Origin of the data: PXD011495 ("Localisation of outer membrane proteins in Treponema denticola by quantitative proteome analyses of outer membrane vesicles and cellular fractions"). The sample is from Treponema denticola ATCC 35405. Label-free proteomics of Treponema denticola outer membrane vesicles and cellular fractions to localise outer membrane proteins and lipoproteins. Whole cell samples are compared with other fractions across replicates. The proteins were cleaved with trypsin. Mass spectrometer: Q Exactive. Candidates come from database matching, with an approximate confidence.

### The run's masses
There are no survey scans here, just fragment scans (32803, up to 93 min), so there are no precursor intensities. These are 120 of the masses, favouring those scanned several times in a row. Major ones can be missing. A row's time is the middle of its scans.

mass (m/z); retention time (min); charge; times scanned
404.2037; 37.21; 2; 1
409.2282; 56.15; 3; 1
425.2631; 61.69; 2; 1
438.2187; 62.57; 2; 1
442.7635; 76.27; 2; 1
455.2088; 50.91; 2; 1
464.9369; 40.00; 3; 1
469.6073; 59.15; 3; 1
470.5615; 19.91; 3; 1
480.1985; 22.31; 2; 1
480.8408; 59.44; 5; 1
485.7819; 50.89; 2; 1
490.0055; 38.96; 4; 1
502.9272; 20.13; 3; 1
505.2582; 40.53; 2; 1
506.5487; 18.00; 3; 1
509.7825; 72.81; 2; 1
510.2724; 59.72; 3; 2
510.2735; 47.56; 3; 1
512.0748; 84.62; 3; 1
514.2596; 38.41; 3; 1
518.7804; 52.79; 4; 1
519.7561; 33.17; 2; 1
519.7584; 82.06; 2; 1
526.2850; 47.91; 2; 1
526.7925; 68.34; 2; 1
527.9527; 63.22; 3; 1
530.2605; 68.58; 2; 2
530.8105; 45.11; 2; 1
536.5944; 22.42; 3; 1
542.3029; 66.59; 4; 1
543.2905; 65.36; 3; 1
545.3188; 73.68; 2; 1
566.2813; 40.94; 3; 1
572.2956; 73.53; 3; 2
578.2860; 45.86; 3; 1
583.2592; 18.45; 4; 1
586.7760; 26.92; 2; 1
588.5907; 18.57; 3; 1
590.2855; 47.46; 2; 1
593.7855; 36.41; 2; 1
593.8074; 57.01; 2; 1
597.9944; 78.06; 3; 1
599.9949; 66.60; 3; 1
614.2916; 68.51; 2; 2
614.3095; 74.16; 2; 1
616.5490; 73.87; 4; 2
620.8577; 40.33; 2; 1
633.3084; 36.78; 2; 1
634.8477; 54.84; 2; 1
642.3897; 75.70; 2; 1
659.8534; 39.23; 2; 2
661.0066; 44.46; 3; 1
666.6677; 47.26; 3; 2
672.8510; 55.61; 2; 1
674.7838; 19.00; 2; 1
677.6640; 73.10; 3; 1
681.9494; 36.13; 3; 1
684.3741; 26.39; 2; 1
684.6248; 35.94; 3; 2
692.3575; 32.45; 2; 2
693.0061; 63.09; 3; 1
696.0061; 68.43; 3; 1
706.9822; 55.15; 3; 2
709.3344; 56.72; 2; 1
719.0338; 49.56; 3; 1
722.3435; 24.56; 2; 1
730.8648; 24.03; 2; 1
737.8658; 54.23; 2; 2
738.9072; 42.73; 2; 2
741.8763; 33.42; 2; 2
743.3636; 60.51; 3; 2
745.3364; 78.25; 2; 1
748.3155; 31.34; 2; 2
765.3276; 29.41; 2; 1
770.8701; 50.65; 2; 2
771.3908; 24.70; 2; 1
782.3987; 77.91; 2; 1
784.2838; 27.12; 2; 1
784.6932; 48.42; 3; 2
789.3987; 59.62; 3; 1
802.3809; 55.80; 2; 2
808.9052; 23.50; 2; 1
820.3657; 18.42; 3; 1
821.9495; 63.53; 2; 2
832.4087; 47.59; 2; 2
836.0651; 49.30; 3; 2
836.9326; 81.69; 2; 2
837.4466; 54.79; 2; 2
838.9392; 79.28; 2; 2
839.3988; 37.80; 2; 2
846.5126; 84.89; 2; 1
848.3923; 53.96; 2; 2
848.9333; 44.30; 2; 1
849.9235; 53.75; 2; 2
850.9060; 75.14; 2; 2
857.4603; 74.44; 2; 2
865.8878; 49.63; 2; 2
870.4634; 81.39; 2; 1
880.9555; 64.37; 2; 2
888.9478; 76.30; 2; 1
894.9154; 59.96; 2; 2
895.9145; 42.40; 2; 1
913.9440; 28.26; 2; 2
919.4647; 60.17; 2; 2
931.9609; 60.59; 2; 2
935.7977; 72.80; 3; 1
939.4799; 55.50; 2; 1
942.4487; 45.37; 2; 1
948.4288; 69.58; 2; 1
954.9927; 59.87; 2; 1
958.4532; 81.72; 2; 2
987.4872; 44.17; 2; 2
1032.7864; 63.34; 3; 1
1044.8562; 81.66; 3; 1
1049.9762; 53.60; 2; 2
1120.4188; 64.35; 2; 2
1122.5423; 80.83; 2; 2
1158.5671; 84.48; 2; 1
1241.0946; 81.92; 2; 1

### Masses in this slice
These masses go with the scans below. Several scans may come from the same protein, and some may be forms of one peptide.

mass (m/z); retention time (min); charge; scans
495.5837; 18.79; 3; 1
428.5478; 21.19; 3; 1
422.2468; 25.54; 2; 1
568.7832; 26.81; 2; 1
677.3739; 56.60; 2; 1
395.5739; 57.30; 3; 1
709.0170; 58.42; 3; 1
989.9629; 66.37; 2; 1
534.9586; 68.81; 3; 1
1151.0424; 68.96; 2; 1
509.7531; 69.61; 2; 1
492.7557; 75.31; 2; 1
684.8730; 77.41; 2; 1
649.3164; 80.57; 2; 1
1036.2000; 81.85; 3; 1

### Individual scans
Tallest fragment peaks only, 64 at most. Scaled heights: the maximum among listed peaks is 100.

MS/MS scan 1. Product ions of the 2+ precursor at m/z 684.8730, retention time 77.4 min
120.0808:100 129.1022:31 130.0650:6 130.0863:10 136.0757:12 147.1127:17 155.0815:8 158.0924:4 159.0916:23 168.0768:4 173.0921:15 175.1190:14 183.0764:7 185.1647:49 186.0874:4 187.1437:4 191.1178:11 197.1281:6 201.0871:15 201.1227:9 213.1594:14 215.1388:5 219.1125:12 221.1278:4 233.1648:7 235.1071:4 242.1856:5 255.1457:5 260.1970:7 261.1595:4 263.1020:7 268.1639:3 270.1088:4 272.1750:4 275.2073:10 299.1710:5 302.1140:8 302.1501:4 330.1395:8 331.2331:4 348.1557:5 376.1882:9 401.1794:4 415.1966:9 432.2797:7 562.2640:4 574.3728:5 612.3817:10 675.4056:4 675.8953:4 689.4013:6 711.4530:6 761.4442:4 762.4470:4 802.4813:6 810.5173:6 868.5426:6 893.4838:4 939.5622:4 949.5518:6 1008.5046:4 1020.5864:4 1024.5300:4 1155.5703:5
Candidates:
1) EAFAFIDWLKK as its M+1 isotope	high, 90%
Source protein: 4-alpha-glucanotransferase (malQ, Q73JN0)
Assigned peaks: 120.0808 imm(F) | 129.1022 y1-H2O | 159.0916 imm(W) | 147.1127 y1 | 173.0921 a2 | 201.0871 b2 | 219.1125 internal-AF | 191.1178 internal-AF-CO | 130.0863 y1-NH3 | 275.2073 y2 | 415.1966 internal-IDW | 376.1882 internal-FID | 302.1140 internal-DW | 183.0764 b2-H2O | 233.1648 internal-FI-CO | 949.5518 y7 | 802.4813 y6 | 689.4013 y5 | 574.3728 y4 | 242.1856 internal-LK | 348.1557 b3 | 1020.5864 y8 | 401.1794 b4-H2O | 261.1595 internal-FI | 562.2640 internal-FIDW

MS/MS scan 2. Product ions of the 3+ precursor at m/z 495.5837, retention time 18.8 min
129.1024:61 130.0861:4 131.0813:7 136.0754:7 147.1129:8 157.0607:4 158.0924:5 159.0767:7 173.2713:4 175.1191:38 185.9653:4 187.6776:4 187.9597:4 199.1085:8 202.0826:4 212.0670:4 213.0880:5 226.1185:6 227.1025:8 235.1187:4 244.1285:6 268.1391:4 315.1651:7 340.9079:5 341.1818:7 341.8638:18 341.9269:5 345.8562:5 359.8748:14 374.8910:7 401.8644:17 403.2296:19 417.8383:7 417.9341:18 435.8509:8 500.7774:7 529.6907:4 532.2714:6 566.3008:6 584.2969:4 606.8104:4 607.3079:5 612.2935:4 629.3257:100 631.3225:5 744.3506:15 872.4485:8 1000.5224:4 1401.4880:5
Candidates:
1) ASNPDKKDPEVER	very high, 99%
Source protein: TPR domain protein (TDE_0867, Q73PD2)
Assigned peaks: 629.3257 y5 | 175.1191 y1 | 403.2296 y3 | 744.3506 y6 | 199.1085 internal-PE-CO | 227.1025 internal-PE | 872.4485 y7 | 159.0767 b2 | 341.1818 internal-PDK | 131.0813 a2 | 315.1651 y5++ | 500.7774 y8++ | 244.1285 internal-DK | 532.2714 y4 | 213.0880 internal-PD | 158.0924 y1-NH3 | 607.3079 y10++ isotope | 612.2935 y5-NH3 | 202.0826 internal-SN | 606.8104 y10++

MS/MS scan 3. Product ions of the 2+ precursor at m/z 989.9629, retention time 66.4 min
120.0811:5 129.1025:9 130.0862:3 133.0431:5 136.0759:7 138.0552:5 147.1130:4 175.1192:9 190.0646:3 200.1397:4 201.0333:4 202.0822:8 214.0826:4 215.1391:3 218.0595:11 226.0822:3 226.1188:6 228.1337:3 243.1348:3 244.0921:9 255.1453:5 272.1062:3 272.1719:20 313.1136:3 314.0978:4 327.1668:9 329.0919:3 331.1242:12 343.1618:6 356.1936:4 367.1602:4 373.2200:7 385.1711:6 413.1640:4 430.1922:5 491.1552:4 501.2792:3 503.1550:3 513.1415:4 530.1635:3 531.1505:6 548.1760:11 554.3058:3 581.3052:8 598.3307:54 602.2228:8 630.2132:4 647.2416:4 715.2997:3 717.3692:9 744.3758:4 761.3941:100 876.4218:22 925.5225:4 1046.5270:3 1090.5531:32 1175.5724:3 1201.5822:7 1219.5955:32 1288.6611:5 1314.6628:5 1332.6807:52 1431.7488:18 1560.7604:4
Candidates:
1) GC[Carbamidomethyl]SNEVLETLDYPQTPR	very high, 99%
Source protein: MlrC family protein (TDE_1696, Q73M15)
Assigned peaks: 761.3941 y6 | 598.3307 y5 | 1332.6807 y11 | 1090.5531 y9 | 1219.5955 y10 | 876.4218 y7 | 272.1719 y2 | 1431.7488 y12 | 331.1242 internal-SNE | 548.1760 b5 | 218.0595 b2 | 327.1668 internal-PQT | 244.0921 internal-NE | 175.1192 y1 | 581.3052 y5-NH3 | 202.0822 internal-SN | 373.2200 y3 | 136.0759 imm(Y) | 1201.5822 y10-H2O | 531.1505 b5-NH3 | 226.1188 internal-PQ | 343.1618 internal-NEV | 133.0431 imm(C(cam)) | 255.1453 y2-NH3 | 1314.6628 y11-H2O | 430.1922 internal-SNEV | 491.1552 internal-C[Carbamidomethyl]SNE | 630.2132 b6-NH3 | 647.2416 b6 | 356.1936 y3-NH3 | 530.1635 b5-H2O | 215.1391 internal-TL | 190.0646 a2 | 313.1136 internal-SNE-H2O | 243.1348 internal-LE | 226.0822 internal-NE-H2O | 501.2792 y4

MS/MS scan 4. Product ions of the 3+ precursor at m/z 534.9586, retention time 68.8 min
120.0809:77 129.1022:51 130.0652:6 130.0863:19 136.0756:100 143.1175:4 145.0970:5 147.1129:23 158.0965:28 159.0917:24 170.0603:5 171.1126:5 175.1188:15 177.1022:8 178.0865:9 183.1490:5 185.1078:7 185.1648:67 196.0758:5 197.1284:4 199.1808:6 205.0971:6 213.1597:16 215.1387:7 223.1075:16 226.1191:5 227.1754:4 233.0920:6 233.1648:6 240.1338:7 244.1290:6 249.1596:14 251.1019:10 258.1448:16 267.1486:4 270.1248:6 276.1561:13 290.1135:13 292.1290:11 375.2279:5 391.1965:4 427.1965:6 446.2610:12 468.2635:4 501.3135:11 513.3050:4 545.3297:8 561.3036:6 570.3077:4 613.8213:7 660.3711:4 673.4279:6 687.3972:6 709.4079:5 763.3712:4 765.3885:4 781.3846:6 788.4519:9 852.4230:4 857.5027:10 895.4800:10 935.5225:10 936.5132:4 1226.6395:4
Candidates:
1) VLYSGFFDKVAVEK as its M+1 isotope	very high, 99%
Source protein: MlrC family protein (TDE_1696, Q73M15)
Assigned peaks: 136.0756 imm(Y) | 120.0809 imm(F) | 185.1648 a2 | 129.1022 y1-H2O | 147.1129 y1 | 130.0863 y1-NH3 | 258.1448 y2-H2O | 223.1075 internal-YS-CO | 213.1597 b2 | 276.1561 y2 | 446.2610 y4 | 292.1290 internal-SGF | 935.5225 y8 | 251.1019 internal-YS | 788.4519 y7 | 177.1022 internal-GF-CO | 545.3297 y5 | 613.8213 y11++ | 673.4279 y6 | 561.3036 y10-H2O++ | 244.1290 internal-DK | 205.0971 internal-GF | 233.0920 internal-YS-H2O | 171.1126 internal-VA | 375.2279 y3 | 143.1175 internal-VA-CO | 468.2635 y8++ | 1226.6395 y11 | 570.3077 y10++ | 391.1965 internal-FDK

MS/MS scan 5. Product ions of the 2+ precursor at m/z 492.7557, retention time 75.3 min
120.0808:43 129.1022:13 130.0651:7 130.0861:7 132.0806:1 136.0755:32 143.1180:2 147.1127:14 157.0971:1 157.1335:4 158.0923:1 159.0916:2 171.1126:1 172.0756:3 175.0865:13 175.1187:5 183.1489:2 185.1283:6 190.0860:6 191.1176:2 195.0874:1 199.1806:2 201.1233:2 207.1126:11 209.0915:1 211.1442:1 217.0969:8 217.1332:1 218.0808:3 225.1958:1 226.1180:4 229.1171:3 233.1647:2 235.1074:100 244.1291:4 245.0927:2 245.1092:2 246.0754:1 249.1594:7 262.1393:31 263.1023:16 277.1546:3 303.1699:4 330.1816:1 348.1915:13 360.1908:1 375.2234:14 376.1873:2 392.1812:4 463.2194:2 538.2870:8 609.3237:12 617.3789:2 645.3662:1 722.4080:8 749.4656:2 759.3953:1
Candidates:
1) DFLAYIDK	very high, 99%
Source protein: MlrC family protein (TDE_1696, Q73M15)
Assigned peaks: 235.1074 a2 | 120.0808 imm(F) | 136.0755 imm(Y) | 262.1393 y2 | 263.1023 b2 | 147.1127 y1 | 375.2234 y3 | 129.1022 y1-H2O | 348.1915 a3 | 609.3237 y5 | 538.2870 y4 | 722.4080 y6 | 249.1594 internal-YI-CO | 130.0861 y1-NH3 | 185.1283 internal-LA | 392.1812 internal-YID | 244.1291 y2-H2O | 157.1335 internal-LA-CO | 277.1546 internal-YI | 229.1171 internal-ID | 201.1233 internal-ID-CO | 245.0927 b2-H2O | 376.1873 b3 | 463.2194 internal-AYID

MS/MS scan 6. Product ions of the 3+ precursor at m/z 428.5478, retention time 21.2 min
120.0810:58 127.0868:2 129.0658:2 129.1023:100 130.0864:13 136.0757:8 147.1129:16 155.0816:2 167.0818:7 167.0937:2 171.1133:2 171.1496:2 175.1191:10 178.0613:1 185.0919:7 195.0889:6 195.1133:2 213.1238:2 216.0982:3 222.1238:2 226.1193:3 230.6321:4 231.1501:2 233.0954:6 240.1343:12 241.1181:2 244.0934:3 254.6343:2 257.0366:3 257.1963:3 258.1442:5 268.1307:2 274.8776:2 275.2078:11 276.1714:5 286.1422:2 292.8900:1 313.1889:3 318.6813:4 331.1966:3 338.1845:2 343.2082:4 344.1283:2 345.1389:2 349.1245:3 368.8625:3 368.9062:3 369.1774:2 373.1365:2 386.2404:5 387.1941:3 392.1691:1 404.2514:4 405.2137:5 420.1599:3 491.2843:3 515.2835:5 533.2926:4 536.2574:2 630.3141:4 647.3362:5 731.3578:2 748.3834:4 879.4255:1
Candidates:
1) FKEMTNEEKK	very high, 99%
Source protein: Uncharacterized protein (TDE_0688, Q73PV8)
Assigned peaks: 129.1023 y1-H2O | 120.0810 imm(F) | 147.1129 y1 | 130.0864 y1-NH3 | 275.2078 y2 | 405.2137 b3 | 515.2835 y4-H2O | 258.1442 y4-H2O++ | 386.2404 y3-H2O | 276.1714 b2 | 647.3362 y5 | 748.3834 y6 | 533.2926 y4 | 404.2514 y3 | 630.3141 y5-NH3 | 257.1963 y2-H2O | 373.1365 internal-NEE | 536.2574 b4 | 345.1389 internal-TNE | 731.3578 y6-NH3 | 879.4255 y7

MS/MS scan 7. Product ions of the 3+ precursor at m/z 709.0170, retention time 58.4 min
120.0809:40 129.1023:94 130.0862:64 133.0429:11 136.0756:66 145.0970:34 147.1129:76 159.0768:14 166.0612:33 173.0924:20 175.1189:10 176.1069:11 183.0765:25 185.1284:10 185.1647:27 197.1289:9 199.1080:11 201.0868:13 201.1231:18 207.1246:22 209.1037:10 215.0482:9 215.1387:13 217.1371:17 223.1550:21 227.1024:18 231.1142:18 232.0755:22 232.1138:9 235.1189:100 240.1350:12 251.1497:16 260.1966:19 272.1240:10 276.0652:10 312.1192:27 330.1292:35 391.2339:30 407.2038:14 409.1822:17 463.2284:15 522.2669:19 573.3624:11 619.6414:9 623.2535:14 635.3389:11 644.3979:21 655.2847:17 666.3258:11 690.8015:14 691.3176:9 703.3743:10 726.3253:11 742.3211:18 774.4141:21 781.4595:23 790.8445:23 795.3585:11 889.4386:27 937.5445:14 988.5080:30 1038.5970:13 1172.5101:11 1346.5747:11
Candidates:
1) TAPHIDC[Carbamidomethyl]YETGVHAAELLK	very high, 99%
Source protein: MlrC family protein (TDE_1696, Q73M15)
Assigned peaks: 129.1023 y1-H2O | 147.1129 y1 | 136.0756 imm(Y) | 130.0862 y1-NH3 | 145.0970 a2 | 391.2339 y7++ | 781.4595 y7 | 644.3979 y6 | 173.0924 b2 | 260.1966 y2 | 409.1822 internal-HAAE | 463.2284 internal-PHID | 937.5445 y9 | 407.2038 b4 | 1038.5970 y10 | 133.0429 imm(C(cam)) | 573.3624 y5 | 272.1240 internal-AAE

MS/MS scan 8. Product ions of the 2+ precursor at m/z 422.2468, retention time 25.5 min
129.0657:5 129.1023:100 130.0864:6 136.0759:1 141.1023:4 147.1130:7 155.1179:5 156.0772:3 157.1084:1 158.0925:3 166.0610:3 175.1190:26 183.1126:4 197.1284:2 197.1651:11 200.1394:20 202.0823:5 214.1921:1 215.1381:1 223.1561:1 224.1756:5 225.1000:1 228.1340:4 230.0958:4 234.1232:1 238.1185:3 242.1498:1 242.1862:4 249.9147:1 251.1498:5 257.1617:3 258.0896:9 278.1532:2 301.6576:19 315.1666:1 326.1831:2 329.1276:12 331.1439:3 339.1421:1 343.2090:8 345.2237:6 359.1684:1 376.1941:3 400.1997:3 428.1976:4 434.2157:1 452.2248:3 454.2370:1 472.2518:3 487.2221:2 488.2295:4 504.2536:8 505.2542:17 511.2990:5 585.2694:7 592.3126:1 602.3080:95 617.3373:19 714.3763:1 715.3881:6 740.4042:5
Candidates:
1) KIPC[Carbamidomethyl]AVR	very high, 99%
Source protein: MlrC family protein (TDE_1696, Q73M15)
Assigned peaks: 602.3080 y5 | 175.1190 y1 | 301.6576 y5++ | 505.2542 y4 | 329.1276 internal-PC[Carbamidomethyl]A | 715.3881 y6 | 345.2237 y3 | 224.1756 b2-H2O | 428.1976 internal-PC[Carbamidomethyl]AV | 242.1862 b2 | 488.2295 y4-NH3 | 158.0925 y1-NH3 | 257.1617 y2-NH3 | 331.1439 internal-C[Carbamidomethyl]AV | 326.1831 b6-H2O++ | 214.1921 a2 | 157.1084 y1-H2O

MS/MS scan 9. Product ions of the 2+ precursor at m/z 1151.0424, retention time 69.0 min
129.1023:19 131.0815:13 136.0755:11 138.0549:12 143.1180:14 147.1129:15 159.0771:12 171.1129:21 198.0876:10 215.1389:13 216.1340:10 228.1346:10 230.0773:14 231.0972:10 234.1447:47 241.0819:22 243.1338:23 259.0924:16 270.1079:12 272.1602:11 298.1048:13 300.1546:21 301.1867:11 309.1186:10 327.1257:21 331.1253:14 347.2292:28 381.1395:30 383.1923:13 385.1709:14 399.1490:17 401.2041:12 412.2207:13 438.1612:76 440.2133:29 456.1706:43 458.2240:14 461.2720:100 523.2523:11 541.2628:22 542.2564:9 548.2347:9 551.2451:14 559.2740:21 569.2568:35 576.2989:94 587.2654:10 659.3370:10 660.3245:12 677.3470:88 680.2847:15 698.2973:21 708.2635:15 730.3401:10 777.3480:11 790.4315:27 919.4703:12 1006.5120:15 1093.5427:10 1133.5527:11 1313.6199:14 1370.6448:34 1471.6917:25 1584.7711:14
Candidates: unassigned

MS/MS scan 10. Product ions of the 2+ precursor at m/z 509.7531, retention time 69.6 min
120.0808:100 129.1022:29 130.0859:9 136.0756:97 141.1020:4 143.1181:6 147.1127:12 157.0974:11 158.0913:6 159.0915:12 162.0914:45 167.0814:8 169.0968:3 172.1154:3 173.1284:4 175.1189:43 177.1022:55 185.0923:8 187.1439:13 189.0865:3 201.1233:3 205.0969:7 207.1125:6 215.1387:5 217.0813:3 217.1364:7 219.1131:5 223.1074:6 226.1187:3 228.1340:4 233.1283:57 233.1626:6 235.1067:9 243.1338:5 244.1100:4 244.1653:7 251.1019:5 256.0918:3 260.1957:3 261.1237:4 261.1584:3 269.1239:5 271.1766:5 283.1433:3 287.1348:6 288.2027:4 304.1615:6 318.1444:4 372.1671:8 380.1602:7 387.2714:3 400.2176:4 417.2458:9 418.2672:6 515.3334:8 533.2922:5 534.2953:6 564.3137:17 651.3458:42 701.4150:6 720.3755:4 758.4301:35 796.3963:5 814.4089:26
Candidates:
1) GFYSFLER	very high, 99%
Source protein: Uncharacterized protein (TDE_0688, Q73PV8)
Assigned peaks: 120.0808 imm(F) | 136.0756 imm(Y) | 177.1022 a2 | 175.1189 y1 | 651.3458 y5 | 814.4089 y6 | 564.3137 y4 | 417.2458 y3 | 235.1067 internal-SF | 205.0969 b2 | 287.1348 y2-NH3 | 207.1125 internal-SF-CO | 233.1626 internal-FL-CO | 223.1074 internal-YS-CO | 158.0913 y1-NH3 | 304.1615 y2 | 796.3963 y6-H2O | 251.1019 internal-YS | 215.1387 internal-LE-CO | 243.1338 internal-LE | 400.2176 y3-NH3 | 261.1584 internal-FL

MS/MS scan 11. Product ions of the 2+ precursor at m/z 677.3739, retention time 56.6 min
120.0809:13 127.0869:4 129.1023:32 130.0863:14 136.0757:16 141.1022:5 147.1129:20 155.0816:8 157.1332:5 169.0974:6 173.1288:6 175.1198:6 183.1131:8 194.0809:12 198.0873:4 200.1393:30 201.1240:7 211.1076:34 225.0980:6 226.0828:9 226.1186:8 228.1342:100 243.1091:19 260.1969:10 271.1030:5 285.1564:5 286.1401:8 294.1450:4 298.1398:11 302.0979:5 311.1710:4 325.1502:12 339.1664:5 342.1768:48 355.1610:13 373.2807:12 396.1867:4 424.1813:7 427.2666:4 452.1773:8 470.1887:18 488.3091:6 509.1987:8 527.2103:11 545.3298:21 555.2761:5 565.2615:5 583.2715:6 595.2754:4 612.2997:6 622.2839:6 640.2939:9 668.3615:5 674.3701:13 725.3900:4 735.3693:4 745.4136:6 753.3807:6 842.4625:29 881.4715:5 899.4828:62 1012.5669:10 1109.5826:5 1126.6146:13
Candidates:
1) VQNIGPAEGDLLK	very high, 99%
Source protein: MlrC family protein (TDE_1696, Q73M15)
Assigned peaks: 228.1342 b2 | 899.4828 y9 | 342.1768 b3 | 211.1076 b2-NH3 | 129.1023 y1-H2O | 200.1393 a2 | 842.4625 y8 | 545.3298 y5 | 147.1129 y1 | 243.1091 internal-QN | 470.1887 internal-PAEGD | 130.0863 y1-NH3 | 355.1610 internal-GPAE | 674.3701 y6 | 1126.6146 y11 | 373.2807 y3 | 325.1502 b3-NH3 | 298.1398 internal-PAE | 1012.5669 y10 | 260.1969 y2 | 226.1186 internal-GPA | 286.1401 internal-GDL | 155.0816 internal-GP | 745.4136 y7 | 169.0974 internal-PA | 488.3091 y4 | 583.2715 internal-PAEGDL | 141.1022 internal-PA-CO | 881.4715 y9-H2O | 302.0979 internal-EGD | 668.3615 parent-H2O++ | 1109.5826 y11-NH3 | 285.1564 internal-NIG | 127.0869 internal-GP-CO

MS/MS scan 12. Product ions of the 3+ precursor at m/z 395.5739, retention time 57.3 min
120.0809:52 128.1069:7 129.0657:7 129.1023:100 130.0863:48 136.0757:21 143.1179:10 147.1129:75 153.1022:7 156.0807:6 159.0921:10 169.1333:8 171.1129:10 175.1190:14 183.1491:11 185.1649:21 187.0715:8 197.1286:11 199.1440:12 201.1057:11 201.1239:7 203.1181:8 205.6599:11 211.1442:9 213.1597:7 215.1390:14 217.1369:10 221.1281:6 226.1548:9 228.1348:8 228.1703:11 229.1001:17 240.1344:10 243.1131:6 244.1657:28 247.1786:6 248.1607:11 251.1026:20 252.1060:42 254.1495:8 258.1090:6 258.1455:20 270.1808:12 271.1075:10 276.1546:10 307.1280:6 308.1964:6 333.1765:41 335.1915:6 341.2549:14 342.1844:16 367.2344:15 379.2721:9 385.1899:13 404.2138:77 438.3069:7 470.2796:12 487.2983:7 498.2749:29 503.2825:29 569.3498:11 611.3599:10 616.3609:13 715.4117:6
Candidates:
1) VKIPMLVAGEK	very high, 99%
Source protein: MlrC family protein (TDE_1696, Q73M15)
Assigned peaks: 129.1023 y1-H2O | 404.2138 y4 | 147.1129 y1 | 130.0863 y1-NH3 | 333.1765 y3 | 503.2825 y5 | 258.1455 y2-H2O | 342.1844 internal-IPM | 341.2549 b3 | 616.3609 y6 | 470.2796 internal-KIPM | 228.1703 b2 | 569.3498 b5 | 276.1546 y2 | 211.1442 b2-NH3 | 228.1348 internal-VAG | 438.3069 b4 | 258.1090 internal-AGE

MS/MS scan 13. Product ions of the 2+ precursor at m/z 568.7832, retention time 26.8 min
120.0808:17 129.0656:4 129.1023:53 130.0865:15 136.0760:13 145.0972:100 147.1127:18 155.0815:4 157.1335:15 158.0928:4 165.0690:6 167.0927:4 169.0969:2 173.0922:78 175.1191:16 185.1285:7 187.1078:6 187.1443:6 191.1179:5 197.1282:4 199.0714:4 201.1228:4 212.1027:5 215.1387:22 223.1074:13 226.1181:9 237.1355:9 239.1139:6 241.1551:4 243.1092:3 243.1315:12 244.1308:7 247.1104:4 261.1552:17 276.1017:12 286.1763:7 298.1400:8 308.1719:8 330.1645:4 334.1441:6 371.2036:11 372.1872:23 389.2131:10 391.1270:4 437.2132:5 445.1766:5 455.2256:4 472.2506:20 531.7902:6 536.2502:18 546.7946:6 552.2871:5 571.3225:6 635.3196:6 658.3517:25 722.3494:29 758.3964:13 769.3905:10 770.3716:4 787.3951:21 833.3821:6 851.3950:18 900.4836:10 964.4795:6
Candidates:
1) TAIESVM[Oxidation]QNK	very high, 99%
Source protein: MlrC family protein (TDE_1696, Q73M15)
Assigned peaks: 145.0972 a2 | 173.0922 b2 | 129.1023 y1-H2O | 722.3494 y6 | 658.3517 y6-CH4SO | 372.1872 y3-NH3 | 787.3951 y7-CH4SO | 472.2506 y4-CH4SO | 851.3950 y7 | 147.1127 y1 | 536.2502 y4 | 261.1552 y2 | 157.1335 internal-AI-CO | 130.0865 y1-NH3 | 276.1017 internal-M[Oxidation]Q | 371.2036 y3-H2O | 900.4836 y8-CH4SO | 389.2131 y3 | 185.1285 internal-AI | 244.1308 y2-NH3 | 286.1763 b3 | 571.3225 y5-CH4SO | 334.1441 internal-SVM[Oxidation] | 187.1078 internal-SV | 635.3196 y5 | 964.4795 y8 | 833.3821 y7-H2O | 247.1104 internal-VM[Oxidation] | 330.1645 internal-IES | 155.0815 b2-H2O | 243.1092 internal-QN | 169.0969 internal-SV-H2O

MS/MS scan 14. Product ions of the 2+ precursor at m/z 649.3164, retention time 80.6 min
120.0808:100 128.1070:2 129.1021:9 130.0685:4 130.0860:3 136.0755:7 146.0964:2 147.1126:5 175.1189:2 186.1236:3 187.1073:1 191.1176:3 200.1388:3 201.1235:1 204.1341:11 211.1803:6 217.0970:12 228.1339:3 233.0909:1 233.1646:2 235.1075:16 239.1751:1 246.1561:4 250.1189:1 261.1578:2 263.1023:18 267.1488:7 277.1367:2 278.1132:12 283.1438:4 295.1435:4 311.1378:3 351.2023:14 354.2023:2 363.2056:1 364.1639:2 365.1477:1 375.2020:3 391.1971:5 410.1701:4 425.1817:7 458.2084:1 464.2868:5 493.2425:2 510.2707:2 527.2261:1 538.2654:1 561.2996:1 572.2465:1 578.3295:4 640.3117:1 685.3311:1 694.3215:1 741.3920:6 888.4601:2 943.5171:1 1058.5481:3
Candidates:
1) FDFFYNLFGK	very high, 99%
Source protein: Uncharacterized protein (TDE_0688, Q73PV8)
Assigned peaks: 120.0808 imm(F) | 263.1023 b2 | 235.1075 a2 | 351.2023 y3 | 278.1132 internal-YN | 204.1341 y2 | 129.1021 y1-H2O | 267.1488 internal-FF-CO | 425.1817 internal-FYN | 136.0755 imm(Y) | 741.3920 y6 | 391.1971 internal-YNL | 147.1126 y1 | 464.2868 y4 | 410.1701 b3 | 578.3295 y5 | 295.1435 internal-FF | 283.1438 internal-FY-CO | 228.1339 internal-NL | 200.1388 internal-NL-CO | 130.0860 y1-NH3 | 311.1378 internal-FY | 186.1236 y2-H2O | 375.2020 internal-NLF | 888.4601 y7 | 261.1578 internal-LF | 233.1646 internal-LF-CO | 538.2654 internal-FYNL | 640.3117 parent-H2O++ | 561.2996 y5-NH3 | 572.2465 internal-FFYN | 458.2084 internal-FFY | 250.1189 internal-YN-CO | 187.1073 y2-NH3

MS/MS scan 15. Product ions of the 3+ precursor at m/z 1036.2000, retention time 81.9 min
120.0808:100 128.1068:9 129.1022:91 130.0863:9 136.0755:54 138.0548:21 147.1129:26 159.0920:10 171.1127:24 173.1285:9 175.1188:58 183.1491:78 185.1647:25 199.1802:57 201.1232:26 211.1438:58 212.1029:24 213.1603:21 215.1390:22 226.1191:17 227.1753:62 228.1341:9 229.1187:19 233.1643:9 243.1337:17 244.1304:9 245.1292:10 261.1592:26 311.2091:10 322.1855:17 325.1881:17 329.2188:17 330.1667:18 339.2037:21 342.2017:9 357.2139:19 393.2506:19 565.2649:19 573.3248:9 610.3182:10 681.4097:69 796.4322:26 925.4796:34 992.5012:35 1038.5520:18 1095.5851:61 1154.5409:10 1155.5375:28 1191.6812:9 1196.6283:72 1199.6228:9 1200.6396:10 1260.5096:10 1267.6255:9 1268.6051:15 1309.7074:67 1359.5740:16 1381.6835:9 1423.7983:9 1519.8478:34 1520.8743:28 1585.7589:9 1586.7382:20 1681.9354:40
Candidates:
1) ILVGC[Carbamidomethyl]INHESNSFNPIITGIEDFVIFR as its M+2 isotope	very low, 30%
2) ILVGC[Carbamidomethyl]INHESN[Deamidated]SFNPIITGIEDFVIFR as its M+1 isotope	very low, 20%
3) ILVGC[Carbamidomethyl]INHESNSFN[Deamidated]PIITGIEDFVIFR as its M+1 isotope	very low, 20%
4) ILVGC[Carbamidomethyl]IN[Deamidated]HESNSFNPIITGIEDFVIFR as its M+1 isotope	very low, 20%
Either deamidation, or the instrument picked a heavier isotope.
Source protein: MlrC family protein (TDE_1696, Q73M15)
Assigned peaks (best match): 120.0808 imm(F) | 183.1491 internal-PI-CO | 1196.6283 y10 | 681.4097 y5 | 1309.7074 y11 | 227.1753 b2 | 1095.5851 y9 | 175.1188 y1 | 211.1438 internal-PI | 199.1802 a2 | 1519.8478 y13 | 925.4796 y7 | 261.1592 internal-IF | 796.4322 y6 | 185.1647 internal-LV-CO | 212.1029 internal-NP | 171.1127 internal-GI | 215.1390 internal-IT | 213.1603 internal-LV | 1038.5520 y8 | 322.1855 y2 | 325.1881 internal-NPI | 243.1337 internal-IE | 1585.7589 b14 | 1381.6835 y24-NH3++ | 228.1341 internal-IN | 233.1643 internal-IF-CO

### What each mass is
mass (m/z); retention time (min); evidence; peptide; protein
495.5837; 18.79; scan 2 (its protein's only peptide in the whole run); ASNPDKKDPEVER; TPR domain protein (Q73PD2) (rests on one peptide)
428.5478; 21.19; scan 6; FKEMTNEEKK; Uncharacterized protein (Q73PV8)
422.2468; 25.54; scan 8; KIPC[Carbamidomethyl]AVR; MlrC family protein (Q73M15)
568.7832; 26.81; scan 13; TAIESVM[Oxidation]QNK; MlrC family protein (Q73M15)
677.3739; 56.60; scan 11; VQNIGPAEGDLLK; MlrC family protein (Q73M15)
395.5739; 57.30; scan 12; VKIPMLVAGEK; MlrC family protein (Q73M15)
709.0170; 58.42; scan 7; TAPHIDC[Carbamidomethyl]YETGVHAAELLK; MlrC family protein (Q73M15)
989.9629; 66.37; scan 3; GC[Carbamidomethyl]SNEVLETLDYPQTPR; MlrC family protein (Q73M15)
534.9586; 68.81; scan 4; VLYSGFFDKVAVEK as its M+1 isotope; MlrC family protein (Q73M15)
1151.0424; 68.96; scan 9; unlabelled; -
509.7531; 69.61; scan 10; GFYSFLER; Uncharacterized protein (Q73PV8)
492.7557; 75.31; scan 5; DFLAYIDK; MlrC family protein (Q73M15)
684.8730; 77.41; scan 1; EAFAFIDWLKK as its M+1 isotope; malQ
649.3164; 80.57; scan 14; FDFFYNLFGK; Uncharacterized protein (Q73PV8)
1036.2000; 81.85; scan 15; ILVGC[Carbamidomethyl]INHESNSFNPIITGIEDFVIFR as its M+2 isotope (uncertain); MlrC family protein (Q73M15)

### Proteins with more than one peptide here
- Scans 3, 4, 5, 7, 8, 11, 12, 13 and 15: 9 peptides of MlrC family protein (TDE_1696, Q73M15). These scans cover residues 4-30, 84-91, 111-123, 160-178, 192-202, 291-300, 342-355, 380-386 and 464-480 of its 493 residues.
- Scans 6, 10 and 14: 3 peptides of Uncharacterized protein (TDE_0688, Q73PV8). These scans cover residues 280-289, 342-349 and 356-365 of its 501 residues.